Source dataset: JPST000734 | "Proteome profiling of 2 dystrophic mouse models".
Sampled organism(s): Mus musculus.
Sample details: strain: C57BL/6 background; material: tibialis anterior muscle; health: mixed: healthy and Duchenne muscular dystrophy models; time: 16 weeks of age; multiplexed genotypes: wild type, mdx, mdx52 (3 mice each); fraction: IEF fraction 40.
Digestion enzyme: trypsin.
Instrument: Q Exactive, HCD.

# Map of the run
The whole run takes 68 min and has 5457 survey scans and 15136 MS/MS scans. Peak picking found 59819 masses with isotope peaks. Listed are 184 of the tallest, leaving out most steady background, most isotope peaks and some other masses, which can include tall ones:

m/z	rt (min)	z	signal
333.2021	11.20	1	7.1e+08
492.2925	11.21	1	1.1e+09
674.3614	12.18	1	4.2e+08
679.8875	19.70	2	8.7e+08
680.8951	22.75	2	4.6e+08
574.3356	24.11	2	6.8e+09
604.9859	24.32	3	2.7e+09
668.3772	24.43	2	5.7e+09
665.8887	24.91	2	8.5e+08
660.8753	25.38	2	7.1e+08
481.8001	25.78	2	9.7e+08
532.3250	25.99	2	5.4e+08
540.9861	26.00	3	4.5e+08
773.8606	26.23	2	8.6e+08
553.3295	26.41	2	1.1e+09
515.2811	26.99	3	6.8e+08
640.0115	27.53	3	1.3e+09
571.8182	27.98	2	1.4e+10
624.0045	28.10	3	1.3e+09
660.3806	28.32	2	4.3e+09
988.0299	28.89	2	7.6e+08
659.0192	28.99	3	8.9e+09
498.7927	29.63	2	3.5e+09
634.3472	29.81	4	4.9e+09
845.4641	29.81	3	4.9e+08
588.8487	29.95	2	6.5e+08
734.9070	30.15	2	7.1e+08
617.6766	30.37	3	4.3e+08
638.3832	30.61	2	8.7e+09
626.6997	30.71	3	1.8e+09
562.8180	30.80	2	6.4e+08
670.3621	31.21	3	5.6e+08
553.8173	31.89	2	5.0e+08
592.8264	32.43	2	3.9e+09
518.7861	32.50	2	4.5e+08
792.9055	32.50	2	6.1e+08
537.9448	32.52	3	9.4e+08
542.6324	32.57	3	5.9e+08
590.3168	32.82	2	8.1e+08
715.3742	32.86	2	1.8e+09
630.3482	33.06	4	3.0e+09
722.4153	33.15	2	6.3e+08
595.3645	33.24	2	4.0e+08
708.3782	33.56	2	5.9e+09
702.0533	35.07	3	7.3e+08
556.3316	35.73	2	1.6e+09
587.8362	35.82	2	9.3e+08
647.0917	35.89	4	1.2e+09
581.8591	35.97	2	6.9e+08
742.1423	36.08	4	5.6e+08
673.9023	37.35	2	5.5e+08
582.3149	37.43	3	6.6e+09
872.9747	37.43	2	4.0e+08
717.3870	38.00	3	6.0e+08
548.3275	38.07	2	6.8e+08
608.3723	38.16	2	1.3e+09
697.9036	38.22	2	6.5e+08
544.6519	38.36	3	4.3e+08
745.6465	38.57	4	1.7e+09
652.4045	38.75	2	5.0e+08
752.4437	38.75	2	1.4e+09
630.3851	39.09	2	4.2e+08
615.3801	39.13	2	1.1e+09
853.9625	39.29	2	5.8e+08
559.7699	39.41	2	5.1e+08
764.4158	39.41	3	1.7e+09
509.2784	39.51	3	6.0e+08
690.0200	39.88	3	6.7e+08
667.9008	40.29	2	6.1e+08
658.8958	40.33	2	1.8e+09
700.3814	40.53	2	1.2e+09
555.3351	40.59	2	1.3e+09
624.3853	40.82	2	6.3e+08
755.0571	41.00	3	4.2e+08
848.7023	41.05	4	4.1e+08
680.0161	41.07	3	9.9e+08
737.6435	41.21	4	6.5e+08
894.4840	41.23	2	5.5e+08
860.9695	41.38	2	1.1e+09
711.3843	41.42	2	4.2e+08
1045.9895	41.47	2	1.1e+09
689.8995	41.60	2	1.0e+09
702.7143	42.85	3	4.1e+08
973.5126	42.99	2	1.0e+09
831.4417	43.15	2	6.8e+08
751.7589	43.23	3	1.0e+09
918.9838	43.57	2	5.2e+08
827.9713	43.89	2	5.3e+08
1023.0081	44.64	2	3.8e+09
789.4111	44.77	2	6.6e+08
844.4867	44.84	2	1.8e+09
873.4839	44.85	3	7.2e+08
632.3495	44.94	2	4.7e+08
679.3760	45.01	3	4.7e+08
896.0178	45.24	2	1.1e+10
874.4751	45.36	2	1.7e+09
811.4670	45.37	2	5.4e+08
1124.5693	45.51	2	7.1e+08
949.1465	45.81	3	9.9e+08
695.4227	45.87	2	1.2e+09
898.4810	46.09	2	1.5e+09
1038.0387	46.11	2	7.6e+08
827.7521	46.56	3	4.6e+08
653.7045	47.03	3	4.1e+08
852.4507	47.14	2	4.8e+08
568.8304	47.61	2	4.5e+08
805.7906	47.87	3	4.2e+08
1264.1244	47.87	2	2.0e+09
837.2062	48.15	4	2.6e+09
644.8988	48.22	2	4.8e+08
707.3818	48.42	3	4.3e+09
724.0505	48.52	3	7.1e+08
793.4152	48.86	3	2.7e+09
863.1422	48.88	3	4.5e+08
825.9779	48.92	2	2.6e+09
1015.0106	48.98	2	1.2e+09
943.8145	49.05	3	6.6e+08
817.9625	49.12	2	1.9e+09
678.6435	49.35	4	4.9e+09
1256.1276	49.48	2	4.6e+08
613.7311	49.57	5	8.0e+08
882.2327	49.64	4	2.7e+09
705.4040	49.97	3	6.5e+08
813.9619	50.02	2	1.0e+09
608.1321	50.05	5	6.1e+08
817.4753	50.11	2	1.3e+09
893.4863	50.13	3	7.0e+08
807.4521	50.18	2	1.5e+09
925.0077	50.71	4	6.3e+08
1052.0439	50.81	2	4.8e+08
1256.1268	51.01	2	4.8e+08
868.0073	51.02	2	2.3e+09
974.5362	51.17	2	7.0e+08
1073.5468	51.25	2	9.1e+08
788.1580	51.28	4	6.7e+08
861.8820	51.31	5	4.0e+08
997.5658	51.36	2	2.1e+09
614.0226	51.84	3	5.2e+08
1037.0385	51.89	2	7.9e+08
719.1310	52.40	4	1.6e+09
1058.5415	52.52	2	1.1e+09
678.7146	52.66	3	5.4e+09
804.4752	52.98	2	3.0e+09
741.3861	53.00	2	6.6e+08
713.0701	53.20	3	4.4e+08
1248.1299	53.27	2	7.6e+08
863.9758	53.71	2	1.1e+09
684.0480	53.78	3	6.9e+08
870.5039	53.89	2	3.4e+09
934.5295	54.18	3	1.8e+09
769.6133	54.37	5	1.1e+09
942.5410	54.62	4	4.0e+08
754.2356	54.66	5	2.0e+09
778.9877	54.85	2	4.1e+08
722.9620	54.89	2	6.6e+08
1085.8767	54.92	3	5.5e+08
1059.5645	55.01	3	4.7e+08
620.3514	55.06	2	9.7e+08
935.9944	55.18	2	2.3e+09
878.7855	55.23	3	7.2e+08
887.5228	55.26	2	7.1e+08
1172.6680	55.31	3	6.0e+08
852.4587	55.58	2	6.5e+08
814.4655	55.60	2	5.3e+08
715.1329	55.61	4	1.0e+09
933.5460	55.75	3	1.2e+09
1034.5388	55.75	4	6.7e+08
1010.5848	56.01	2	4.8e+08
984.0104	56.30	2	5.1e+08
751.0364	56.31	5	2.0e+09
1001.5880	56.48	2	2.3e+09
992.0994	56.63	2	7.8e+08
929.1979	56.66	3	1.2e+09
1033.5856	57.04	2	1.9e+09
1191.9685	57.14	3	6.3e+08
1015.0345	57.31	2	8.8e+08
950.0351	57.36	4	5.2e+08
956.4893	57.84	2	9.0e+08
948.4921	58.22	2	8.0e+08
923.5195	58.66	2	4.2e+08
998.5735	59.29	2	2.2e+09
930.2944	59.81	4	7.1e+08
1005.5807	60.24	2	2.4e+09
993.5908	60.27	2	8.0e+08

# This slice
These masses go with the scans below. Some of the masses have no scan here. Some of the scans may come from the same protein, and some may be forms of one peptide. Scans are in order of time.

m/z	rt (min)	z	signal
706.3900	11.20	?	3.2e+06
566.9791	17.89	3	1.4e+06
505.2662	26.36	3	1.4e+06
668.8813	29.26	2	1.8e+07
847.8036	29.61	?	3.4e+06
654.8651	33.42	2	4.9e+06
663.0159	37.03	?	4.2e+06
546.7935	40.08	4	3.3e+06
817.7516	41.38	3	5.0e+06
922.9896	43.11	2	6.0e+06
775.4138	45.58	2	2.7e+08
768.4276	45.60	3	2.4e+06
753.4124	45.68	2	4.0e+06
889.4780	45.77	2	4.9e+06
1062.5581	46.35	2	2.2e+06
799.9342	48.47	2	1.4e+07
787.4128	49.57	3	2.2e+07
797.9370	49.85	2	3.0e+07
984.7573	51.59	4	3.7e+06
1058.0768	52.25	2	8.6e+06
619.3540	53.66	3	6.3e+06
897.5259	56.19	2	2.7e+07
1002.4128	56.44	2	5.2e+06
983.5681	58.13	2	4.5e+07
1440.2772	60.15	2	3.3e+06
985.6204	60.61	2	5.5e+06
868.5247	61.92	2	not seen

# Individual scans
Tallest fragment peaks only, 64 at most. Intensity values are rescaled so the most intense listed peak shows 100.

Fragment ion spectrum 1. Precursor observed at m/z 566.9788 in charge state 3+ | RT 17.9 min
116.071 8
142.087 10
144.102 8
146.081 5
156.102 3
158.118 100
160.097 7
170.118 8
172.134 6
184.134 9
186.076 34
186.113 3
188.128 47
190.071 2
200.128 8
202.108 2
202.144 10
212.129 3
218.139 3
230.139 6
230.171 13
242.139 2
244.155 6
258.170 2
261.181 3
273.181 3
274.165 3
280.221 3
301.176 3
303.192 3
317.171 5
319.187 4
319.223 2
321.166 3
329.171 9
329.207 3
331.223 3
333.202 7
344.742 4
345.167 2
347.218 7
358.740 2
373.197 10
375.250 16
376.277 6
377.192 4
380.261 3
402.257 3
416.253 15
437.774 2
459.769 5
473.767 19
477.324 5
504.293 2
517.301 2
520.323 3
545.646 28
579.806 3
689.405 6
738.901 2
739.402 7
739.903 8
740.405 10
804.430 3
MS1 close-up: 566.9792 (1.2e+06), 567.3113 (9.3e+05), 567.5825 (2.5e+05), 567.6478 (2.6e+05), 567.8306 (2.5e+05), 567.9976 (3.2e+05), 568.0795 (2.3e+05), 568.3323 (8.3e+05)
Sequence: [TMT6plex]-K[TMT6plex]EDDM[Oxidation]ETK[TMT6plex] (probable)
Matched peaks: tag ion 230.171 | b2^2 358.740 | y1 376.277 | b3^2 416.253 | b4^2 473.767 | y2 477.324 | precursor-64^3 545.646 | y4-64 689.405 | y5-64 804.430

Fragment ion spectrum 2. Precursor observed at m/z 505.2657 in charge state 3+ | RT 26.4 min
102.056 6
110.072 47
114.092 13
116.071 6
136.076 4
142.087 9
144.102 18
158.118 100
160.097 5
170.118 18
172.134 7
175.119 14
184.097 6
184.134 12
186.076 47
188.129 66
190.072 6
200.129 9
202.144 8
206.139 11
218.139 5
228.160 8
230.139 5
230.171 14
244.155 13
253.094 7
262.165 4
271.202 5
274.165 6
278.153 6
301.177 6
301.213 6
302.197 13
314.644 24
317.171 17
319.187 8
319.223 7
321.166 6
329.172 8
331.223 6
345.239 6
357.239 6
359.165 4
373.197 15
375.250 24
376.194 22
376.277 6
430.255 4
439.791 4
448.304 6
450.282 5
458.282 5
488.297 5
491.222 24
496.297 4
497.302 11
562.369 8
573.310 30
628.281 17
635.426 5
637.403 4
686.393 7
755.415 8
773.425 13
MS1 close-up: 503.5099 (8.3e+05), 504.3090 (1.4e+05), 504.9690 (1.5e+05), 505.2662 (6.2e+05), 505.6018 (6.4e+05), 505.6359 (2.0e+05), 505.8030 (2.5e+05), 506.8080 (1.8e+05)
Sequence: [TMT6plex]-K[Succinyl]DLSIHDNSR (probable)
Matched peaks: immonium H 110.072 | y1 175.119 | tag ion 230.171 | b2-18^2 278.153 | y5^2 314.644 | y3-17 359.165 | y3 376.194 | b1 458.282 | y4 491.222 | b2 573.310 | y5 628.281 | b3 686.393 | b4-18 755.415 | b4 773.425

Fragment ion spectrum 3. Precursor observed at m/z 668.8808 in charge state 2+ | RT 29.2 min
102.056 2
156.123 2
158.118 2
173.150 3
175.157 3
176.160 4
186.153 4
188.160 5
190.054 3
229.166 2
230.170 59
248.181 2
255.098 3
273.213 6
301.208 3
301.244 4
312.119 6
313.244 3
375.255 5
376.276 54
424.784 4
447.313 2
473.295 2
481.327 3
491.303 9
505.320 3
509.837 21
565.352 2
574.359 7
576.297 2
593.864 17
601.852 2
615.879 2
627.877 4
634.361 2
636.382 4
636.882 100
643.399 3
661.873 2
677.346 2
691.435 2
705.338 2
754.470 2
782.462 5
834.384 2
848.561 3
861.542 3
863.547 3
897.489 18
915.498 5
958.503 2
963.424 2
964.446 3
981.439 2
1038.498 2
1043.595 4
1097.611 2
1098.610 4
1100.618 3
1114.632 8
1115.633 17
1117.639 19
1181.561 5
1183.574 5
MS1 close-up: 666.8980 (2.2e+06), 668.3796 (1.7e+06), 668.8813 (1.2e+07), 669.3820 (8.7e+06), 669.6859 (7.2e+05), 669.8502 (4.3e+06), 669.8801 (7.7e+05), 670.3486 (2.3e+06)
Sequence: [Acetyl]-M[Oxidation]EGLK[TMT6plex]DK[TMT6plex] (confident)
Matched peaks: immonium E 102.056 | b1 190.054 | tag ion 230.170 | b2-64 255.098 | b3-64 312.119 | y1 376.276 | y2-18 473.295 | y4^2 481.327 | y2 491.303 | y5^2 509.837 | y6-18^2 565.352 | y6^2 574.359 | precursor-64^2 636.882 | int GLK[TMT6plex]D 643.399 | b5-64 782.462 | y3 848.561 | b6-64 897.489

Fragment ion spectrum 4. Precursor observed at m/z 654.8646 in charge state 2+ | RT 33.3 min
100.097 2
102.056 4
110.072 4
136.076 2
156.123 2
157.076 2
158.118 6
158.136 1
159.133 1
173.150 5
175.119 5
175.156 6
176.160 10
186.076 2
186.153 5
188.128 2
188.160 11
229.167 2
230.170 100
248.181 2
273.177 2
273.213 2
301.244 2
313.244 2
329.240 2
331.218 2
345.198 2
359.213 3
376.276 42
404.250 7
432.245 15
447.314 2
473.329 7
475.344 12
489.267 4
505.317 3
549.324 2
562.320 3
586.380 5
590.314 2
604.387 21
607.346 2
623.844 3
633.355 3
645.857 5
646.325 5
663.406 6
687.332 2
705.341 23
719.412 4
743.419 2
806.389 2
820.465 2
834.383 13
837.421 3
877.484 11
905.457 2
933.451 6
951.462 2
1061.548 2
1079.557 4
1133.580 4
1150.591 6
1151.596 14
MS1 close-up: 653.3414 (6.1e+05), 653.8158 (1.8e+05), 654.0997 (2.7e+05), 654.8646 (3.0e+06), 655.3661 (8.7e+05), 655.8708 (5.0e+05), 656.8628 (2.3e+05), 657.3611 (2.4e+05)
Sequence: [TMT6plex]-W[Oxidation]GTDEVK[TMT6plex] (probable)
Matched peaks: immonium E 102.056 | tag ion 230.170 | y1 376.276 | a1 404.250 | b1 432.245 | y2 475.344 | b2 489.267 | a3 562.320 | y3-18 586.380 | b3 590.314 | y3 604.387 | precursor-18^2 645.857 | b4-18 687.332 | b4 705.341 | y4 719.412 | a5 806.389 | y5 820.465 | b5 834.383 | y6 877.484 | a6 905.457 | b6 933.451

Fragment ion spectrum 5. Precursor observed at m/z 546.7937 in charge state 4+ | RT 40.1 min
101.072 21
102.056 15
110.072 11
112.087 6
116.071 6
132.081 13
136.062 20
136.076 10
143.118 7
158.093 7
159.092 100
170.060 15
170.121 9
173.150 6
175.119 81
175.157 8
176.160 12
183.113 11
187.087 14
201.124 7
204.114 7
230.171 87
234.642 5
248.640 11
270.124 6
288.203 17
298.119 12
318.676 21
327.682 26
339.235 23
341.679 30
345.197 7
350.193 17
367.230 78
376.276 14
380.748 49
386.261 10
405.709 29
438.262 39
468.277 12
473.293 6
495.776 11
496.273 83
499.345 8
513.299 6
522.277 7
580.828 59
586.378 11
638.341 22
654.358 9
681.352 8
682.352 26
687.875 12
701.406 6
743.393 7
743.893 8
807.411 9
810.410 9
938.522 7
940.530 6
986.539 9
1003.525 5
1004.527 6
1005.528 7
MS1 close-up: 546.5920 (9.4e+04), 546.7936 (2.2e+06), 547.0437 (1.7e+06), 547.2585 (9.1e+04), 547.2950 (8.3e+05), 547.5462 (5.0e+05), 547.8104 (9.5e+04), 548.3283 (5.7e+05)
Sequence: [TMT6plex]-HEWQVN[Deamidated]GLDDIK[TMT6plex]DR (confident)
Matched peaks: immonium Q 101.072 | immonium E 102.056 | immonium H 110.072 | immonium R-17 112.087 | y1-17 158.093 | immonium W 159.092 | y1 175.119 | tag ion 230.171 | b2^2 248.640 | a1 339.235 | b3^2 341.679 | b1 367.230 | y4^2 380.748 | b4^2 405.709 | y5^2 438.262 | a2 468.277 | int K[TMT6plex]D 473.293 | y6^2 495.776 | b2 496.273 | y8^2 580.828 | int DIK[TMT6plex] 586.378 | y9^2 638.341 | a3 654.358 | b3 682.352 | y10^2 687.875 | int DDIK[TMT6plex] 701.406 | y11-17^2 743.393 | y11-17^2+i 743.893 | b4 810.410 | b13^2 1005.528

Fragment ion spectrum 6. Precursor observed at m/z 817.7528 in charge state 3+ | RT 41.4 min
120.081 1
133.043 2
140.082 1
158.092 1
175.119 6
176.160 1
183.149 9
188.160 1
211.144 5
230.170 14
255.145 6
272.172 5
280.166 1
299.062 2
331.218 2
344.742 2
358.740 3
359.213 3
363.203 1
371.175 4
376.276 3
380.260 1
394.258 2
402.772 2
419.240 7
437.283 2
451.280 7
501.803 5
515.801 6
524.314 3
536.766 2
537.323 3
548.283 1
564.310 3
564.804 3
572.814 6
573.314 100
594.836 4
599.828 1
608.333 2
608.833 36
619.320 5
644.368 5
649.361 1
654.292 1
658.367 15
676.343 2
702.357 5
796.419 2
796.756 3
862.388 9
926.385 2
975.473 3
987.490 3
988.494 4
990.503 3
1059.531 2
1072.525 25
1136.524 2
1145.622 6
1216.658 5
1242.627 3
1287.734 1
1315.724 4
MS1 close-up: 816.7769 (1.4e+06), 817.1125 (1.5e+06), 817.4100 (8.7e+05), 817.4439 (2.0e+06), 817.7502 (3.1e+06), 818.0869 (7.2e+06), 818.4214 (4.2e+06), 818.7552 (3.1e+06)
Sequence: [TMT6plex]-EK[TMT6plex]ANEDAVPLC[Carbamidomethyl]M[Oxidation]AEFPR (confident)
Matched peaks: immonium F 120.081 | immonium C(cam) 133.043 | y1-17 158.092 | y1 175.119 | int PL-28 183.149 | int PL 211.144 | tag ion 230.170 | y2-17 255.145 | y2 272.172 | a1 331.218 | b2^2 358.740 | b1 359.213 | int PLC[Carbamidomethyl] 371.175 | b3^2 394.258 | y3 419.240 | b4^2 451.280 | b5^2 515.801 | y4 548.283 | b6-18^2 564.310 | b6-17^2 564.804 | b6^2 573.314 | b7-18^2 599.828 | b7^2 608.833 | y5 619.320 | b8-18^2 649.361 | b8^2 658.367 | y6-64 702.357 | precursor-64^3 796.419 | precursor-64^3+i 796.756 | y7-64 862.388 | y7 926.385 | y8-64 975.473 | y9-64 1072.525 | y9 1136.524 | b6 1145.622 | b7 1216.658 | y11-64 1242.627 | a8 1287.734 | b8 1315.724

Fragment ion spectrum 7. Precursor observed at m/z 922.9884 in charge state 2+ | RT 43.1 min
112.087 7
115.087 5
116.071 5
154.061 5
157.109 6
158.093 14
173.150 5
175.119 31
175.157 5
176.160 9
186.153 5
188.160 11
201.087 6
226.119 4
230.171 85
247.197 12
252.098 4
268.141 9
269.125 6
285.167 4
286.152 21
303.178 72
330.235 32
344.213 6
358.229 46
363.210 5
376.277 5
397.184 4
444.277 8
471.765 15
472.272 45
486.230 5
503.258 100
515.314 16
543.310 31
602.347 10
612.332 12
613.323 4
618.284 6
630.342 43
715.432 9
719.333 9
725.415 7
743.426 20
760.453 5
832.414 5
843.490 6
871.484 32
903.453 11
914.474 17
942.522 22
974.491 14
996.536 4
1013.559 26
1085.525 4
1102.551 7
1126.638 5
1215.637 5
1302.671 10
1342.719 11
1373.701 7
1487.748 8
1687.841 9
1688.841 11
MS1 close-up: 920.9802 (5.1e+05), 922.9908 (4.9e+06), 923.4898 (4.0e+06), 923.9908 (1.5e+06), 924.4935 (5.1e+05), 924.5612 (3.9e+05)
Sequence: [TMT6plex]-QNASLQAAITDAEQR (confident)
Matched peaks: immonium R-17 112.087 | y1-18 157.109 | y1-17 158.093 | y1 175.119 | int AE 201.087 | tag ion 230.171 | y2-18 285.167 | y2-17 286.152 | y2 303.178 | a1 330.235 | b1 358.229 | a2 444.277 | b2 472.272 | y4-17 486.230 | y4 503.258 | a3 515.314 | b3 543.310 | a4 602.347 | b4-18 612.332 | y5 618.284 | b4 630.342 | a5 715.432 | y6 719.333 | b5-18 725.415 | b5 743.426 | y7 832.414 | a6 843.490 | b6 871.484 | y8 903.453 | precursor-17^2 914.474 | b7 942.522 | y9 974.491 | b8-17 996.536 | b8 1013.559 | y10-17 1085.525 | y10 1102.551 | b9 1126.638 | y11 1215.637 | y12 1302.671 | b11 1342.719 | y13 1373.701 | y14 1487.748

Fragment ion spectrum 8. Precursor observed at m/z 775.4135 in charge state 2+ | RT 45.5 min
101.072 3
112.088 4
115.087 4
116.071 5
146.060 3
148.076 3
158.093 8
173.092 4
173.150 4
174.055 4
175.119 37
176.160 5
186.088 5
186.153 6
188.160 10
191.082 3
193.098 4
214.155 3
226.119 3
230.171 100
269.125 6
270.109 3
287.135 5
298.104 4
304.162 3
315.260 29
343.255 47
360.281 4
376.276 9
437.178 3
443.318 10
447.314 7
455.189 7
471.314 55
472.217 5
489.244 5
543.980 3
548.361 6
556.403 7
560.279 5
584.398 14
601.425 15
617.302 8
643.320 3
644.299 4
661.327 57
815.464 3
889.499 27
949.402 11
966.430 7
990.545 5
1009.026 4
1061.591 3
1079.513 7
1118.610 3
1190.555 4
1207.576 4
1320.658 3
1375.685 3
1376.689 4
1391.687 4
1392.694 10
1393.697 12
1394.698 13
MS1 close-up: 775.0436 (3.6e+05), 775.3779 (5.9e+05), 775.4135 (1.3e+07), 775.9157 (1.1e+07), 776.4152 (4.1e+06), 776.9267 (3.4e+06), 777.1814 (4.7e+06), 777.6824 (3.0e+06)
Sequence: [TMT6plex]-LQLW[Trp->Kynurenin]DTAGQER (possible) or [TMT6plex]-LQIW[Trp->Kynurenin]DTAGQER (unlikely)
Matched peaks for the leading candidate: immonium Q 101.072 | immonium R-17 112.088 | y1-17 158.093 | int TA 173.092 | y1 175.119 | int GQ 186.088 | tag ion 230.171 | y2-17 287.135 | y2 304.162 | a1 315.260 | b1 343.255 | a2 443.318 | b2 471.314 | y4-17 472.217 | y4 489.244 | a3 556.403 | y5 560.279 | b3 584.398 | y6-18 643.320 | y6-17 644.299 | y6 661.327 | b5 889.499 | y8-17 949.402 | y8 966.430 | b6 990.545 | b7 1061.591 | y9 1079.513 | b8 1118.610 | y10-17 1190.555 | y10 1207.576

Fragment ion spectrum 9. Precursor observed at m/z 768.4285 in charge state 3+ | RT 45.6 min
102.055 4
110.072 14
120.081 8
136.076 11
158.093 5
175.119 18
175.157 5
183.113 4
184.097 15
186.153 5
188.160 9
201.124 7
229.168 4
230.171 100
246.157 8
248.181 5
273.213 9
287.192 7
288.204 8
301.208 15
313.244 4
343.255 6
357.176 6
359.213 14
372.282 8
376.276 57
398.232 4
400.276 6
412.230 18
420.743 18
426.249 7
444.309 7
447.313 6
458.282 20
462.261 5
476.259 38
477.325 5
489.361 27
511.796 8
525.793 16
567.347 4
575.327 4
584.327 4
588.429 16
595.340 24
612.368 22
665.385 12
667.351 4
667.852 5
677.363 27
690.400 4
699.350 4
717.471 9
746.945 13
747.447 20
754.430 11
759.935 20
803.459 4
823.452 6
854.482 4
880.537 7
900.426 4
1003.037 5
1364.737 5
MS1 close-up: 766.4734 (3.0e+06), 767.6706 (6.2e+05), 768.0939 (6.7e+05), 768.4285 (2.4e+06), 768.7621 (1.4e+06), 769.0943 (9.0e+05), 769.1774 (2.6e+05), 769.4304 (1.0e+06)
Sequence: [TMT6plex]-EVHK[Succinyl]QVVDSAYEVIK[TMT6plex] picked at isotope +1 (probable)
Matched peaks: immonium E 102.055 | immonium H 110.072 | immonium Y 136.076 | tag ion 230.171 | b1 359.213 | y1 376.276 | b4^2 412.230 | b2 458.282 | b5^2 476.259 | y2 489.361 | b6^2 525.793 | a3 567.347 | b7^2 575.327 | y3 588.429 | b3 595.340 | b9-18^2 667.351 | b9-18^2+i 667.852 | y4 717.471 | b4 823.452 | y5 880.537

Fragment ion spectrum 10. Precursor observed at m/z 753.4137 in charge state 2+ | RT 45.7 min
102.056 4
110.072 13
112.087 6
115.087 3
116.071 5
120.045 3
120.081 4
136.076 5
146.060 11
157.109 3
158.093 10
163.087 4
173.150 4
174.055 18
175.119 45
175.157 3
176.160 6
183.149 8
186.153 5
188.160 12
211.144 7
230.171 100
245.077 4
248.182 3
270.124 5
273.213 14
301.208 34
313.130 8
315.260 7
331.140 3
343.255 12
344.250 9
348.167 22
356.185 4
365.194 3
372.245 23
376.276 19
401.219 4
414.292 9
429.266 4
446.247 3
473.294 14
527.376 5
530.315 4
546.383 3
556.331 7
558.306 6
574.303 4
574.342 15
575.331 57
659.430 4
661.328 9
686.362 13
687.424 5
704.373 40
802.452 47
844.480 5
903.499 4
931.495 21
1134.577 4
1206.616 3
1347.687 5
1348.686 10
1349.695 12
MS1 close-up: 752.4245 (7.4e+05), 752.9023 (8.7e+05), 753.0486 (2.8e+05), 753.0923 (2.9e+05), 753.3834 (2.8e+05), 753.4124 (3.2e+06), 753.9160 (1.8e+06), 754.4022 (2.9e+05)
Sequence: [TMT6plex]-AATTLDEPIW[Trp->Kynurenin]R (probable)
Matched peaks: immonium E 102.056 | immonium R-17 112.087 | y1-18 157.109 | y1-17 158.093 | y1 175.119 | int PI-28 183.149 | int PI 211.144 | tag ion 230.171 | int DE 245.077 | a1 273.213 | b1 301.208 | a2 344.250 | y2-17 348.167 | y2 365.194 | b2 372.245 | int PIW[Trp->Kynurenin] 401.219 | b3 473.294 | b4-18 556.331 | y4-17 558.306 | b4 574.342 | y4 575.331 | a5 659.430 | y5-18 686.362 | b5 687.424 | y5 704.373 | b6 802.452 | a7 903.499 | b7 931.495 | y9 1134.577

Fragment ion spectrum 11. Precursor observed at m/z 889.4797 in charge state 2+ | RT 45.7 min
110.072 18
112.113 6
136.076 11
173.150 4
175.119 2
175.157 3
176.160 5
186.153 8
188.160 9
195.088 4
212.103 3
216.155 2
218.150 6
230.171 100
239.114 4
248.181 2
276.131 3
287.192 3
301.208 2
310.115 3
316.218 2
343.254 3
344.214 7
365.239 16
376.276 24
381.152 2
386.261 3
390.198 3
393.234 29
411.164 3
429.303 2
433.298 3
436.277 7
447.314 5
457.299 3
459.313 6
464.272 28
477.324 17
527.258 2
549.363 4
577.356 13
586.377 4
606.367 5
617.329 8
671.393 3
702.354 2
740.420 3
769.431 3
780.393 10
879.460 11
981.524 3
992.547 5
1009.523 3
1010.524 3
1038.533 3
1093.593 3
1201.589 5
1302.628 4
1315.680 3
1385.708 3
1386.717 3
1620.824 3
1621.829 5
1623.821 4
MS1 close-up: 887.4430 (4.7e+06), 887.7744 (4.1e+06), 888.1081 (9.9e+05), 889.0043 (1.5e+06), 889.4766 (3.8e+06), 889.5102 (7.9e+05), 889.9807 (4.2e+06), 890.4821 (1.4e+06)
Sequence: [TMT6plex]-YALYD[Dehydrated]ATYETK[TMT6plex] (likely) or [TMT6plex]-YALYDAT[Dehydrated]YETK[TMT6plex] (unlikely)
Matched peaks for the leading candidate: immonium Y 136.076 | tag ion 230.171 | a1 365.239 | y1 376.276 | b1 393.234 | a2 436.277 | y2-18 459.313 | b2 464.272 | y2 477.324 | a3 549.363 | b3 577.356 | y3 606.367 | b4 740.420 | y4 769.431 | a7 981.524 | b7 1009.523 | b7+i 1010.524 | y7 1038.533 | y8 1201.589 | y10 1385.708 | y10+i 1386.717

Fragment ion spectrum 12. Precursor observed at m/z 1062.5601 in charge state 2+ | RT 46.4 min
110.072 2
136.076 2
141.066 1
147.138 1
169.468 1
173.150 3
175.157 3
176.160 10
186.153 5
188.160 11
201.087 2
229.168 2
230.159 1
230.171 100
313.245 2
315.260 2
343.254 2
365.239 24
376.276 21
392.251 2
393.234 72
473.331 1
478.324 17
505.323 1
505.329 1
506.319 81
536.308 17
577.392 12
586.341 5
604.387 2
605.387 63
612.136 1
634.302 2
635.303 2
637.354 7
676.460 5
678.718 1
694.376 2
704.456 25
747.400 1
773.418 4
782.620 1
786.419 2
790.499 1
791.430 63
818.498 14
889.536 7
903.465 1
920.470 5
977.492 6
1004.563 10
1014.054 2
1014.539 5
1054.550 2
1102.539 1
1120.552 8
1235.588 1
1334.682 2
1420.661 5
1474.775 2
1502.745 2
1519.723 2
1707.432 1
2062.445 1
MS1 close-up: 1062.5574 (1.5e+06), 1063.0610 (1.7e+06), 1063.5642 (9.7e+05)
Sequence: [TMT6plex]-YLVVNADE[Methyl]GEPGTC[Carbamidomethyl]K[TMT6plex] (probable)
Matched peaks: immonium Y 136.076 | int E[Methyl]G 201.087 | tag ion 230.171 | a1 365.239 | y1 376.276 | b1 393.234 | a2 478.324 | b2 506.319 | y2 536.308 | a3 577.392 | b3 605.387 | y3 637.354 | a4 676.460 | y4 694.376 | b4 704.456 | y5-18 773.418 | a5 790.499 | y5 791.430 | b5 818.498 | b6 889.536 | y6 920.470 | y7 977.492 | b7 1004.563 | y8-18 1102.539 | y8 1120.552 | y9 1235.588 | y11 1420.661 | y12 1519.723

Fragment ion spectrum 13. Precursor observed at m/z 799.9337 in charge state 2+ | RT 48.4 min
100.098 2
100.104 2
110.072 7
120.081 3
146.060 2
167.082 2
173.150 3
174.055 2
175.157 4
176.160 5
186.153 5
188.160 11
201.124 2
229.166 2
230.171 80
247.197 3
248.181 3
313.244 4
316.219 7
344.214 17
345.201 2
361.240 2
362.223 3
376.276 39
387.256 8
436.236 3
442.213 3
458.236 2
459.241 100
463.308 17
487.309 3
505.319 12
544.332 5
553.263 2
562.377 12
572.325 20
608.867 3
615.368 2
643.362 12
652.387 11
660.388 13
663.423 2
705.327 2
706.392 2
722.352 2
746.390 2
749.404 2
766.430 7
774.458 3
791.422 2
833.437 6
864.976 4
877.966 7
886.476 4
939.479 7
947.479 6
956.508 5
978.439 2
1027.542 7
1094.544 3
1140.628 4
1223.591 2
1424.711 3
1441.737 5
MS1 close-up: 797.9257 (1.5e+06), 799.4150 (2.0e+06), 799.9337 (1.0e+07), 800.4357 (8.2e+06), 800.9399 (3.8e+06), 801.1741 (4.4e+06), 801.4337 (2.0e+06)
Sequence: [TMT6plex]-NDIAW[Trp->Kynurenin]NFEK[TMT6plex] (probable)
Matched peaks: immonium F 120.081 | tag ion 230.171 | a1 316.219 | b1 344.214 | y1 376.276 | b2-17 442.213 | b2 459.241 | y2-18 487.309 | y2 505.319 | a3 544.332 | b3 572.325 | a4 615.368 | b4 643.362 | y3 652.387 | y4-17 749.404 | y4 766.430 | precursor-17^2 791.422 | b5 833.437 | y5-17 939.479 | b6 947.479 | y5 956.508 | y6 1027.542 | b7 1094.544 | y7 1140.628 | b8 1223.591

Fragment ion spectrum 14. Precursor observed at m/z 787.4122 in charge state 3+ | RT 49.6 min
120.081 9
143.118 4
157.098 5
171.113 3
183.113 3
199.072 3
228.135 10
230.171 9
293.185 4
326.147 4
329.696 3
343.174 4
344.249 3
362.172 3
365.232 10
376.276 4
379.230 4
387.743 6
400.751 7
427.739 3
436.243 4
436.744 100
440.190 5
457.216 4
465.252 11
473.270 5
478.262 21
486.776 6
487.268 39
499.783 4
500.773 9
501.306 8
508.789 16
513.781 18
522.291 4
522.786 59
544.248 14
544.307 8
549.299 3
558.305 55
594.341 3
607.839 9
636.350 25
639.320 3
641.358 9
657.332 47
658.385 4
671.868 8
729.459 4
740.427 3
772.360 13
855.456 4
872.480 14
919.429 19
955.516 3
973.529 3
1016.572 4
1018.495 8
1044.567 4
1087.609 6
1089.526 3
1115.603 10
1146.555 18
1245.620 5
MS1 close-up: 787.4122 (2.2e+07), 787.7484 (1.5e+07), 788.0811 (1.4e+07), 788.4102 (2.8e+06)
Sequence: [TMT6plex]-RGTGGVDTAAVGAVFDISNAD[Dehydrated]R (likely)
Matched peaks: immonium F 120.081 | int AV-28 143.118 | int GV 157.098 | int AV 171.113 | int AVG 228.135 | tag ion 230.171 | y3-17 326.147 | b5^2 329.696 | y3 343.174 | int VFD 362.172 | b6^2 379.230 | b7-18^2 427.739 | b7^2 436.744 | y4-17 440.190 | y4 457.216 | b8-18^2 478.262 | b8^2 487.268 | b9-18^2 513.781 | b9^2 522.786 | y5 544.248 | b10-18^2 549.299 | b10^2 558.305 | b11^2 607.839 | b12^2 636.350 | y6-18 639.320 | b5-17 641.358 | y6 657.332 | b5 658.385 | b13^2 671.868 | b6-17 740.427 | y7 772.360 | b7-17 855.456 | b7 872.480 | y8 919.429 | b8-18 955.516 | b8 973.529 | a9 1016.572 | y9 1018.495 | b9 1044.567 | a10 1087.609 | y10 1089.526 | b10 1115.603 | y11 1146.555 | y12 1245.620

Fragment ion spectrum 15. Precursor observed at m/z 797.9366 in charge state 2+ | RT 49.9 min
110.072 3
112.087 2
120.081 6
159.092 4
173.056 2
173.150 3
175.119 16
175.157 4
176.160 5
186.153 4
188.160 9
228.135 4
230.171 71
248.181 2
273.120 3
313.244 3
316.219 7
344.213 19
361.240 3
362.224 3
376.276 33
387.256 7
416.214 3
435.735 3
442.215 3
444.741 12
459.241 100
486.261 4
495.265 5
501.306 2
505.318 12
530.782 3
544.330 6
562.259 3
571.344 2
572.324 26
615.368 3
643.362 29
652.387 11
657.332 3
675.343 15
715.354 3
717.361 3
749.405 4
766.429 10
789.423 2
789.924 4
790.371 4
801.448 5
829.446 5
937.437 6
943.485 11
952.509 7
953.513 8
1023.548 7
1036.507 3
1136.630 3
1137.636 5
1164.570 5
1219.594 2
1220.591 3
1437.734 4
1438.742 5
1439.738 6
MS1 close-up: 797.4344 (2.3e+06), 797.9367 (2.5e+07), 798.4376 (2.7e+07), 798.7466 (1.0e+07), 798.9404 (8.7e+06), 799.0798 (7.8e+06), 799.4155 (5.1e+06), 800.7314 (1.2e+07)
Against scan 13, this peptide measures about 3.99 Da lighter. The peaks in common include scan 13's b1, b2, b3, b4, y1, y2, y3 and y4. Shifted by that mass: scan 13's b5 to 829.446, b6 to 943.485, b8 to 1219.594, y5 to 952.509, y6 to 1023.548.
Sequence: [TMT6plex]-NDIAWNFEK[TMT6plex] (confident)
Matched peaks: immonium F 120.081 | immonium W 159.092 | tag ion 230.171 | a1 316.219 | b1 344.213 | y1 376.276 | b2-17 442.215 | b2 459.241 | y2 505.318 | a3 544.330 | b3 572.324 | a4 615.368 | b4 643.362 | y3 652.387 | y4-17 749.405 | y4 766.429 | precursor-17^2 789.423 | precursor-17^2+i 789.924 | a5 801.448 | b5 829.446 | b6 943.485 | y5 952.509 | y5+i 953.513 | y6 1023.548 | y7 1136.630 | b8 1219.594 | b8+i 1220.591

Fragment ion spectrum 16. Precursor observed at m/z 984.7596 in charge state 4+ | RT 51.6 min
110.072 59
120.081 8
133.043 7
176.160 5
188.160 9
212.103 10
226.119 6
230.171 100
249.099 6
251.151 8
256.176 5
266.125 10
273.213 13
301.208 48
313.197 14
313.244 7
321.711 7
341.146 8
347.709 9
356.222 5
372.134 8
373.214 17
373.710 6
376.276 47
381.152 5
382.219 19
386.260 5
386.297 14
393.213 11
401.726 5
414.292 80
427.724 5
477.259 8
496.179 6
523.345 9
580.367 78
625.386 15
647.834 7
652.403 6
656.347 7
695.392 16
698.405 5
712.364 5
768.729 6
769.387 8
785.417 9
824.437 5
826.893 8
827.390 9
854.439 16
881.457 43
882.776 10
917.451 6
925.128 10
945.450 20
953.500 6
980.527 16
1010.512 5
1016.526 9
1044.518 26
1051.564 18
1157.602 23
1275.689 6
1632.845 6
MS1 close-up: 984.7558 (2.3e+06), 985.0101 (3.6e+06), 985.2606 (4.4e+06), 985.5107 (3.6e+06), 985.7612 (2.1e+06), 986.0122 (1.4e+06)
Sequence: [TMT6plex]-ALPNC[Carbamidomethyl]C[Carbamidomethyl]VIHQDDFFK[TMT6plex]PQDQIAVGEDGFK[TMT6plex] (confident)
Matched peaks: immonium H 110.072 | immonium F 120.081 | immonium C(cam) 133.043 | int PN 212.103 | int PQ 226.119 | tag ion 230.171 | int IH 251.151 | int HQ 266.125 | a1 273.213 | b1 301.208 | int PQD 341.146 | int PNC[Carbamidomethyl] 372.134 | y1 376.276 | int HQD 381.152 | a2 386.297 | b2 414.292 | int HQDD 496.179 | y2 523.345 | y3 580.367 | b4 625.386 | b9^2 647.834 | int FFK[TMT6plex] 652.403 | y4 695.392 | int K[TMT6plex]PQD 698.405 | b15^3 768.729 | b5 785.417 | y5 824.437 | b12^2 826.893 | b12^2+i 827.390 | y6 881.457 | a6 917.451 | b6 945.450 | y7 980.527 | a7 1016.526 | b7 1044.518 | y8 1051.564 | b8 1157.602 | y10-17 1275.689 | y13 1632.845

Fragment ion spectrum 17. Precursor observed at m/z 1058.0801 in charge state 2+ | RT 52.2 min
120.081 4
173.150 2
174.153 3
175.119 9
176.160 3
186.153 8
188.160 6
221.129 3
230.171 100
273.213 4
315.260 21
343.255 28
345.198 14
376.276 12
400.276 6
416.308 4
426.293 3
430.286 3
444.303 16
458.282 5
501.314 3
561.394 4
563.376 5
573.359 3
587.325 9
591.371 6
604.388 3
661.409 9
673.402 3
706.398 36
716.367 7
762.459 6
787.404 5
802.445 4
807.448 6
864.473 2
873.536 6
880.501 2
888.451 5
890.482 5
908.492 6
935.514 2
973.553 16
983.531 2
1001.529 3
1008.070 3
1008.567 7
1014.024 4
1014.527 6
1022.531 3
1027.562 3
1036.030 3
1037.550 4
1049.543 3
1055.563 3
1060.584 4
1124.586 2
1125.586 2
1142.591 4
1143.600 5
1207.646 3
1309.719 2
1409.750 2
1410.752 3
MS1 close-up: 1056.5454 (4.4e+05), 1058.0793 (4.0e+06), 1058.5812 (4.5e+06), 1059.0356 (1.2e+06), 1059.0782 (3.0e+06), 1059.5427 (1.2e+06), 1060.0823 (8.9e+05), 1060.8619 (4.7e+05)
Sequence: [TMT6plex]-LTFDTTFSPNTGK[Succinyl]K[TMT6plex] (probable)
Matched peaks: immonium F 120.081 | tag ion 230.171 | a1 315.260 | b1 343.255 | y1 376.276 | a2 416.308 | b2-18 426.293 | b2 444.303 | a3 563.376 | b3-18 573.359 | b3 591.371 | y2 604.388 | y3 661.409 | b4 706.398 | y4 762.459 | b5 807.448 | a6 880.501 | b6-18 890.482 | b6 908.492 | y6 973.553 | a7 1027.562 | b7-18 1037.550 | b7 1055.563 | y7 1060.584 | b8-18 1124.586 | b8-18+i 1125.586 | b8 1142.591 | b8+i 1143.600 | y8 1207.646 | y10 1409.750 | y10+i 1410.752

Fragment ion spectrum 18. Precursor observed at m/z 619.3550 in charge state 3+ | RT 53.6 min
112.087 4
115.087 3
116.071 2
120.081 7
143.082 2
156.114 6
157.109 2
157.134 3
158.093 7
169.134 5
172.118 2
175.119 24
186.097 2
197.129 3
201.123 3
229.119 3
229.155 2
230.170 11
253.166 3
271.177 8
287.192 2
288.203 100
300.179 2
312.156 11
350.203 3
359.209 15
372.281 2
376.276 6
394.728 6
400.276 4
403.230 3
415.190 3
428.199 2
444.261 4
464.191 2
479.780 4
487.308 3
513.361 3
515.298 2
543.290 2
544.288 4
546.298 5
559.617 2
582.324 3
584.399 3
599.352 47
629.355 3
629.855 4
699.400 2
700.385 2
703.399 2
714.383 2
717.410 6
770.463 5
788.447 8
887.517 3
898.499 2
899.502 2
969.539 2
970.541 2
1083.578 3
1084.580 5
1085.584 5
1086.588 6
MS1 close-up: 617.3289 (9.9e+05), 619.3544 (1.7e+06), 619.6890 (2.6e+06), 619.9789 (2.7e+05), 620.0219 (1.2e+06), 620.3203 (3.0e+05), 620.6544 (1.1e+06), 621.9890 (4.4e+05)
Sequence: [TMT6plex]-LYGQPVAAGEAAAPRR (possible)
Matched peaks: immonium R-17 112.087 | y1-18 157.109 | y1-17 158.093 | y1 175.119 | tag ion 230.170 | b5 788.447 | b6 887.517 | y9 898.499 | y9+i 899.502 | y10 969.539 | y10+i 970.541

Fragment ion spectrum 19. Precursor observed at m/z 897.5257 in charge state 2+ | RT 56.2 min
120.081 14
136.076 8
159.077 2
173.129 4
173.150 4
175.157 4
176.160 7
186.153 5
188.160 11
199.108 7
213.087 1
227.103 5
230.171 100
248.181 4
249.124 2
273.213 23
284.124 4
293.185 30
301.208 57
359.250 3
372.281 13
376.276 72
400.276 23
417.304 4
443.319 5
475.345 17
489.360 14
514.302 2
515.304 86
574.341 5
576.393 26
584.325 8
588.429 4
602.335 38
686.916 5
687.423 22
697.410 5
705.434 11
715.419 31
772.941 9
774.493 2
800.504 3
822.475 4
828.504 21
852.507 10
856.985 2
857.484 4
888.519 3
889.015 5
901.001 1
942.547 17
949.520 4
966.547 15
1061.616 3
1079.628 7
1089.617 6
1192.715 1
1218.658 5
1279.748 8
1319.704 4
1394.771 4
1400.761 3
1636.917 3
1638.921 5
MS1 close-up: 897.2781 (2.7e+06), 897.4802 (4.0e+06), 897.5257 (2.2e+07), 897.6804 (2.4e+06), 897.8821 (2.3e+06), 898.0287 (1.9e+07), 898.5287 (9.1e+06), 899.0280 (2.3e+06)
Sequence: [TMT6plex]-AVDSLLNFETVK[TMT6plex] (confident)
Matched peaks: immonium F 120.081 | tag ion 230.171 | a1 273.213 | b1 301.208 | y1-17 359.250 | a2 372.281 | y1 376.276 | b2 400.276 | y2 475.345 | b3 515.304 | a4 574.341 | y3 576.393 | b4-18 584.325 | b4 602.335 | y4-18 687.423 | b5-18 697.410 | y4 705.434 | b5 715.419 | a6 800.504 | b6 828.504 | y5 852.507 | precursor-18^2 888.519 | precursor-17^2 889.015 | b7 942.547 | y6-17 949.520 | y6 966.547 | y7-18 1061.616 | y7 1079.628 | b8 1089.617 | y8 1192.715 | b9 1218.658 | y9 1279.748 | b10 1319.704 | y10 1394.771 | b11-18 1400.761

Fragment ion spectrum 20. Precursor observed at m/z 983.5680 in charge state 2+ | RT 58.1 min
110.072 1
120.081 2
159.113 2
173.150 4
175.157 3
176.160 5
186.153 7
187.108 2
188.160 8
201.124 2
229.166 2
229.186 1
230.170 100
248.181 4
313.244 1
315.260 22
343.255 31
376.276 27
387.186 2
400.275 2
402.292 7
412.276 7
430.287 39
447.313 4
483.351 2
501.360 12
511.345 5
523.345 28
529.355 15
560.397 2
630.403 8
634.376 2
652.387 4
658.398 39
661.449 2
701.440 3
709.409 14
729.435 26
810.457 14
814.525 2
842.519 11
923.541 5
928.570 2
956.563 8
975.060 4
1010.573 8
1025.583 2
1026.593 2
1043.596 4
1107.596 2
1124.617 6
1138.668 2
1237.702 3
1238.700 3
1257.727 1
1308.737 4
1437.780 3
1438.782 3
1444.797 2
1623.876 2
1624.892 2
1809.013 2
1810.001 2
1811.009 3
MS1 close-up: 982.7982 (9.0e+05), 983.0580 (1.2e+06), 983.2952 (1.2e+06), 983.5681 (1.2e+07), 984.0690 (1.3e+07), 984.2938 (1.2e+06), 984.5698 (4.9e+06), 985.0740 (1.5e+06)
Sequence: [TMT6plex]-LSVEALNSLTGEFK[TMT6plex] (confident)
Matched peaks: immonium F 120.081 | int SV-28 159.113 | int SV 187.108 | int SL 201.124 | tag ion 230.170 | a1 315.260 | b1 343.255 | y1 376.276 | int SVEA 387.186 | a2 402.292 | b2-18 412.276 | b2 430.287 | a3 501.360 | b3-18 511.345 | y2 523.345 | b3 529.355 | a4 630.403 | y3-18 634.376 | y3 652.387 | b4 658.398 | a5 701.440 | y4 709.409 | b5 729.435 | y5 810.457 | a6 814.525 | b6 842.519 | y6 923.541 | a7 928.570 | b7 956.563 | precursor-17^2 975.060 | y7 1010.573 | b8-18 1025.583 | b8-18+i 1026.593 | b8 1043.596 | y8-17 1107.596 | y8 1124.617 | b9-18 1138.668 | y9 1237.702 | y9+i 1238.700 | b10 1257.727 | y10 1308.737 | y11 1437.780 | y11+i 1438.782 | y13 1623.876 | y13+i 1624.892

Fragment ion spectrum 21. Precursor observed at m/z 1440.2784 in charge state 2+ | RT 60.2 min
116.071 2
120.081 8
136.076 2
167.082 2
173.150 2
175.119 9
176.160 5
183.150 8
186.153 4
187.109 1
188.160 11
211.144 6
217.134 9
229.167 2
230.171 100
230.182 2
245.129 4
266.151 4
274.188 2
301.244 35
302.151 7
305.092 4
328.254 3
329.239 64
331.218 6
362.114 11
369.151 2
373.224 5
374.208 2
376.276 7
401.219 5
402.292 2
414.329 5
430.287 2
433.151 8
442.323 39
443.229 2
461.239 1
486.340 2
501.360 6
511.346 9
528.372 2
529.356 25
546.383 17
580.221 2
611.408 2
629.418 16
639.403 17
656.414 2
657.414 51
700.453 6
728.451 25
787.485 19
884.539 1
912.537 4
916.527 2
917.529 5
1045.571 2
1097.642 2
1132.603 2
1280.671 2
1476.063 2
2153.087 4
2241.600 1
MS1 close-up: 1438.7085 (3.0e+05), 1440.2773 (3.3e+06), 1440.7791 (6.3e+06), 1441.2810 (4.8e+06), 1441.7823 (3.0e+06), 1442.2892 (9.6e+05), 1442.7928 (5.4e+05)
Sequence: [TMT6plex]-VLSQAPSPLYSVEFSEEPFGVIVR (confident)
Matched peaks: immonium F 120.081 | immonium Y 136.076 | y1 175.119 | int PL-28 183.150 | int SV 187.109 | int PL 211.144 | int PF-28 217.134 | tag ion 230.171 | int PF 245.129 | y2 274.188 | a1 301.244 | int PFG 302.151 | b1 329.239 | int PLY 374.208 | int PFGV 401.219 | a2 414.329 | b2 442.323 | int SPLY 461.239 | y4 486.340 | a3 501.360 | b3-18 511.346 | b3 529.356 | a4 629.418 | b4-18 639.403 | b4 657.414 | a5 700.453 | b5 728.451 | y7 787.485 | a7 884.539 | b7 912.537 | y8 916.527 | y9 1045.571 | y10 1132.603

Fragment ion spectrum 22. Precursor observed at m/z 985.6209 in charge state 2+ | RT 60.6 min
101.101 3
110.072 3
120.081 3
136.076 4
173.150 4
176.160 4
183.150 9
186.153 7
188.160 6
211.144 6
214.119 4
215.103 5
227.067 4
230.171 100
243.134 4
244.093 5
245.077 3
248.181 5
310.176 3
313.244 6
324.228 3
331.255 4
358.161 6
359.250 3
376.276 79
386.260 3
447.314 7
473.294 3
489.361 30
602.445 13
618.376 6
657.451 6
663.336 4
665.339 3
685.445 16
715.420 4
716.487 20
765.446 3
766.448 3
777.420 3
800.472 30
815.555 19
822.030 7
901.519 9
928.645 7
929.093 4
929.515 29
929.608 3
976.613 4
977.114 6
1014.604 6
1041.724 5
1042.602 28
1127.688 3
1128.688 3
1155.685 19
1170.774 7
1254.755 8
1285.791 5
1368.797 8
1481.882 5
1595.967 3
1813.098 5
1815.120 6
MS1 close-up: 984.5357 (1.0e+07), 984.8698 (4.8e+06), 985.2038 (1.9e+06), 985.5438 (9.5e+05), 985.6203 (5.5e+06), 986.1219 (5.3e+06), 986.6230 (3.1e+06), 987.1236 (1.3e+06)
Sequence: [Acetyl]-ATLK[TMT6plex]DQLIVDLLK[TMT6plex] (confident)
Matched peaks: b2 215.103 | tag ion 230.171 | b3-18 310.176 | y1-17 359.250 | y1 376.276 | y2 489.361 | y3 602.445 | b9-18^2 618.376 | a4 657.451 | b4 685.445 | b5 800.472 | y10^2 822.030 | y12^2 929.093 | precursor-18^2 976.613 | precursor-17^2 977.114 | y8 1170.774 | y9 1285.791 | b10 1368.797 | b11 1481.882

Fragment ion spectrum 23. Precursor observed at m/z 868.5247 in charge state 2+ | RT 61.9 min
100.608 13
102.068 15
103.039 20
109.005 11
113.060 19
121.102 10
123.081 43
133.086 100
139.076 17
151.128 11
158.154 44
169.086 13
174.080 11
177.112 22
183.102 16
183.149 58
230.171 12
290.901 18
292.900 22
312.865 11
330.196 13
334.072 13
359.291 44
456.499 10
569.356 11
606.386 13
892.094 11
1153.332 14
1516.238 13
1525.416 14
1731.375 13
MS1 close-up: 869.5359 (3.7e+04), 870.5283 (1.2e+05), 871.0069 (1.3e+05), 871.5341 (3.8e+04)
Sequence: no reliable match

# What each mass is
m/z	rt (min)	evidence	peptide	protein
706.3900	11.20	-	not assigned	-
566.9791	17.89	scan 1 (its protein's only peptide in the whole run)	[TMT6plex]-K[TMT6plex]EDDM[Oxidation]ETK[TMT6plex]	Ppme1 (rests on one peptide)
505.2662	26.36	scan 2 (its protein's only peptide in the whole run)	[TMT6plex]-K[Succinyl]DLSIHDNSR	Unc45b (rests on one peptide)
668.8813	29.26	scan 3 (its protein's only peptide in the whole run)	[Acetyl]-M[Oxidation]EGLK[TMT6plex]DK[TMT6plex]	Vps37c (rests on one peptide)
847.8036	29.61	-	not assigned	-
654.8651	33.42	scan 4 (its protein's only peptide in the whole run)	[TMT6plex]-W[Oxidation]GTDEVK[TMT6plex]	Anxa4 (rests on one peptide)
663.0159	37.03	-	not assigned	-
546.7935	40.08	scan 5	[TMT6plex]-HEWQVN[Deamidated]GLDDIK[TMT6plex]DR	Cfl2
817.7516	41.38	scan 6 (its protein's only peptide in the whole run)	[TMT6plex]-EK[TMT6plex]ANEDAVPLC[Carbamidomethyl]M[Oxidation]AEFPR	Fto (rests on one peptide)
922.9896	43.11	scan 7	[TMT6plex]-QNASLQAAITDAEQR	-
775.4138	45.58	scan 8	[TMT6plex]-LQLW[Trp->Kynurenin]DTAGQER (I or L uncertain)	Rab6a (or a close relative)
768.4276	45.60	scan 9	[TMT6plex]-EVHK[Succinyl]QVVDSAYEVIK[TMT6plex] picked at isotope +1	Ldha
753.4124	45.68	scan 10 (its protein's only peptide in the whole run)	[TMT6plex]-AATTLDEPIW[Trp->Kynurenin]R	Synpo2l (rests on one peptide)
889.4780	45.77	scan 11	[TMT6plex]-YALYD[Dehydrated]ATYETK[TMT6plex] (site uncertain)	Cfl2 (or a close relative)
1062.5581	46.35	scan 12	[TMT6plex]-YLVVNADE[Methyl]GEPGTC[Carbamidomethyl]K[TMT6plex]	Ndufv1
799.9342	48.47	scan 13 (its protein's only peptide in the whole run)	[TMT6plex]-NDIAW[Trp->Kynurenin]NFEK[TMT6plex]	Gpx1 (rests on one peptide)
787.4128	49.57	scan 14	[TMT6plex]-RGTGGVDTAAVGAVFDISNAD[Dehydrated]R (uncertain)	Ckm, if the peptide is right
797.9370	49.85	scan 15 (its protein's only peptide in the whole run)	[TMT6plex]-NDIAWNFEK[TMT6plex]	Gpx1 (rests on one peptide)
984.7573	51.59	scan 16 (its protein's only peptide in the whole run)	[TMT6plex]-ALPNC[Carbamidomethyl]C[Carbamidomethyl]VIHQDDFFK[TMT6plex]PQDQIAVGEDGFK[TMT6plex]	Nmrk2 (rests on one peptide)
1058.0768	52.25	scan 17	[TMT6plex]-LTFDTTFSPNTGK[Succinyl]K[TMT6plex]	Vdac2
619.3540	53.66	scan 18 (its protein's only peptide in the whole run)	[TMT6plex]-LYGQPVAAGEAAAPRR (only a guess)	Rrp12, if the peptide is right (rests on one peptide)
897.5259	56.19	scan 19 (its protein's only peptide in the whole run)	[TMT6plex]-AVDSLLNFETVK[TMT6plex]	Abcb6 (rests on one peptide)
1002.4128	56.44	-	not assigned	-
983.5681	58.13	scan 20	[TMT6plex]-LSVEALNSLTGEFK[TMT6plex]	Ckm
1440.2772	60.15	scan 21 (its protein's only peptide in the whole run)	[TMT6plex]-VLSQAPSPLYSVEFSEEPFGVIVR	Gaa (rests on one peptide)
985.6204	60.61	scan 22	[Acetyl]-ATLK[TMT6plex]DQLIVDLLK[TMT6plex]	Ldha (or a close relative)
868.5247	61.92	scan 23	not assigned	-

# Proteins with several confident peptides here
- Scans 5 and 11: 2 peptides of Cofilin-2 (Cfl2, P45591). These scans cover residues 82-92 and 133-146 of its 166 residues. 1 of the peptides could also come from a close relative.
- Scans 9 and 22: 2 peptides of L-lactate dehydrogenase A chain (Ldha, P06151). These scans cover residues 2-14 and 229-243 of its 332 residues. 1 of the peptides could also come from a close relative.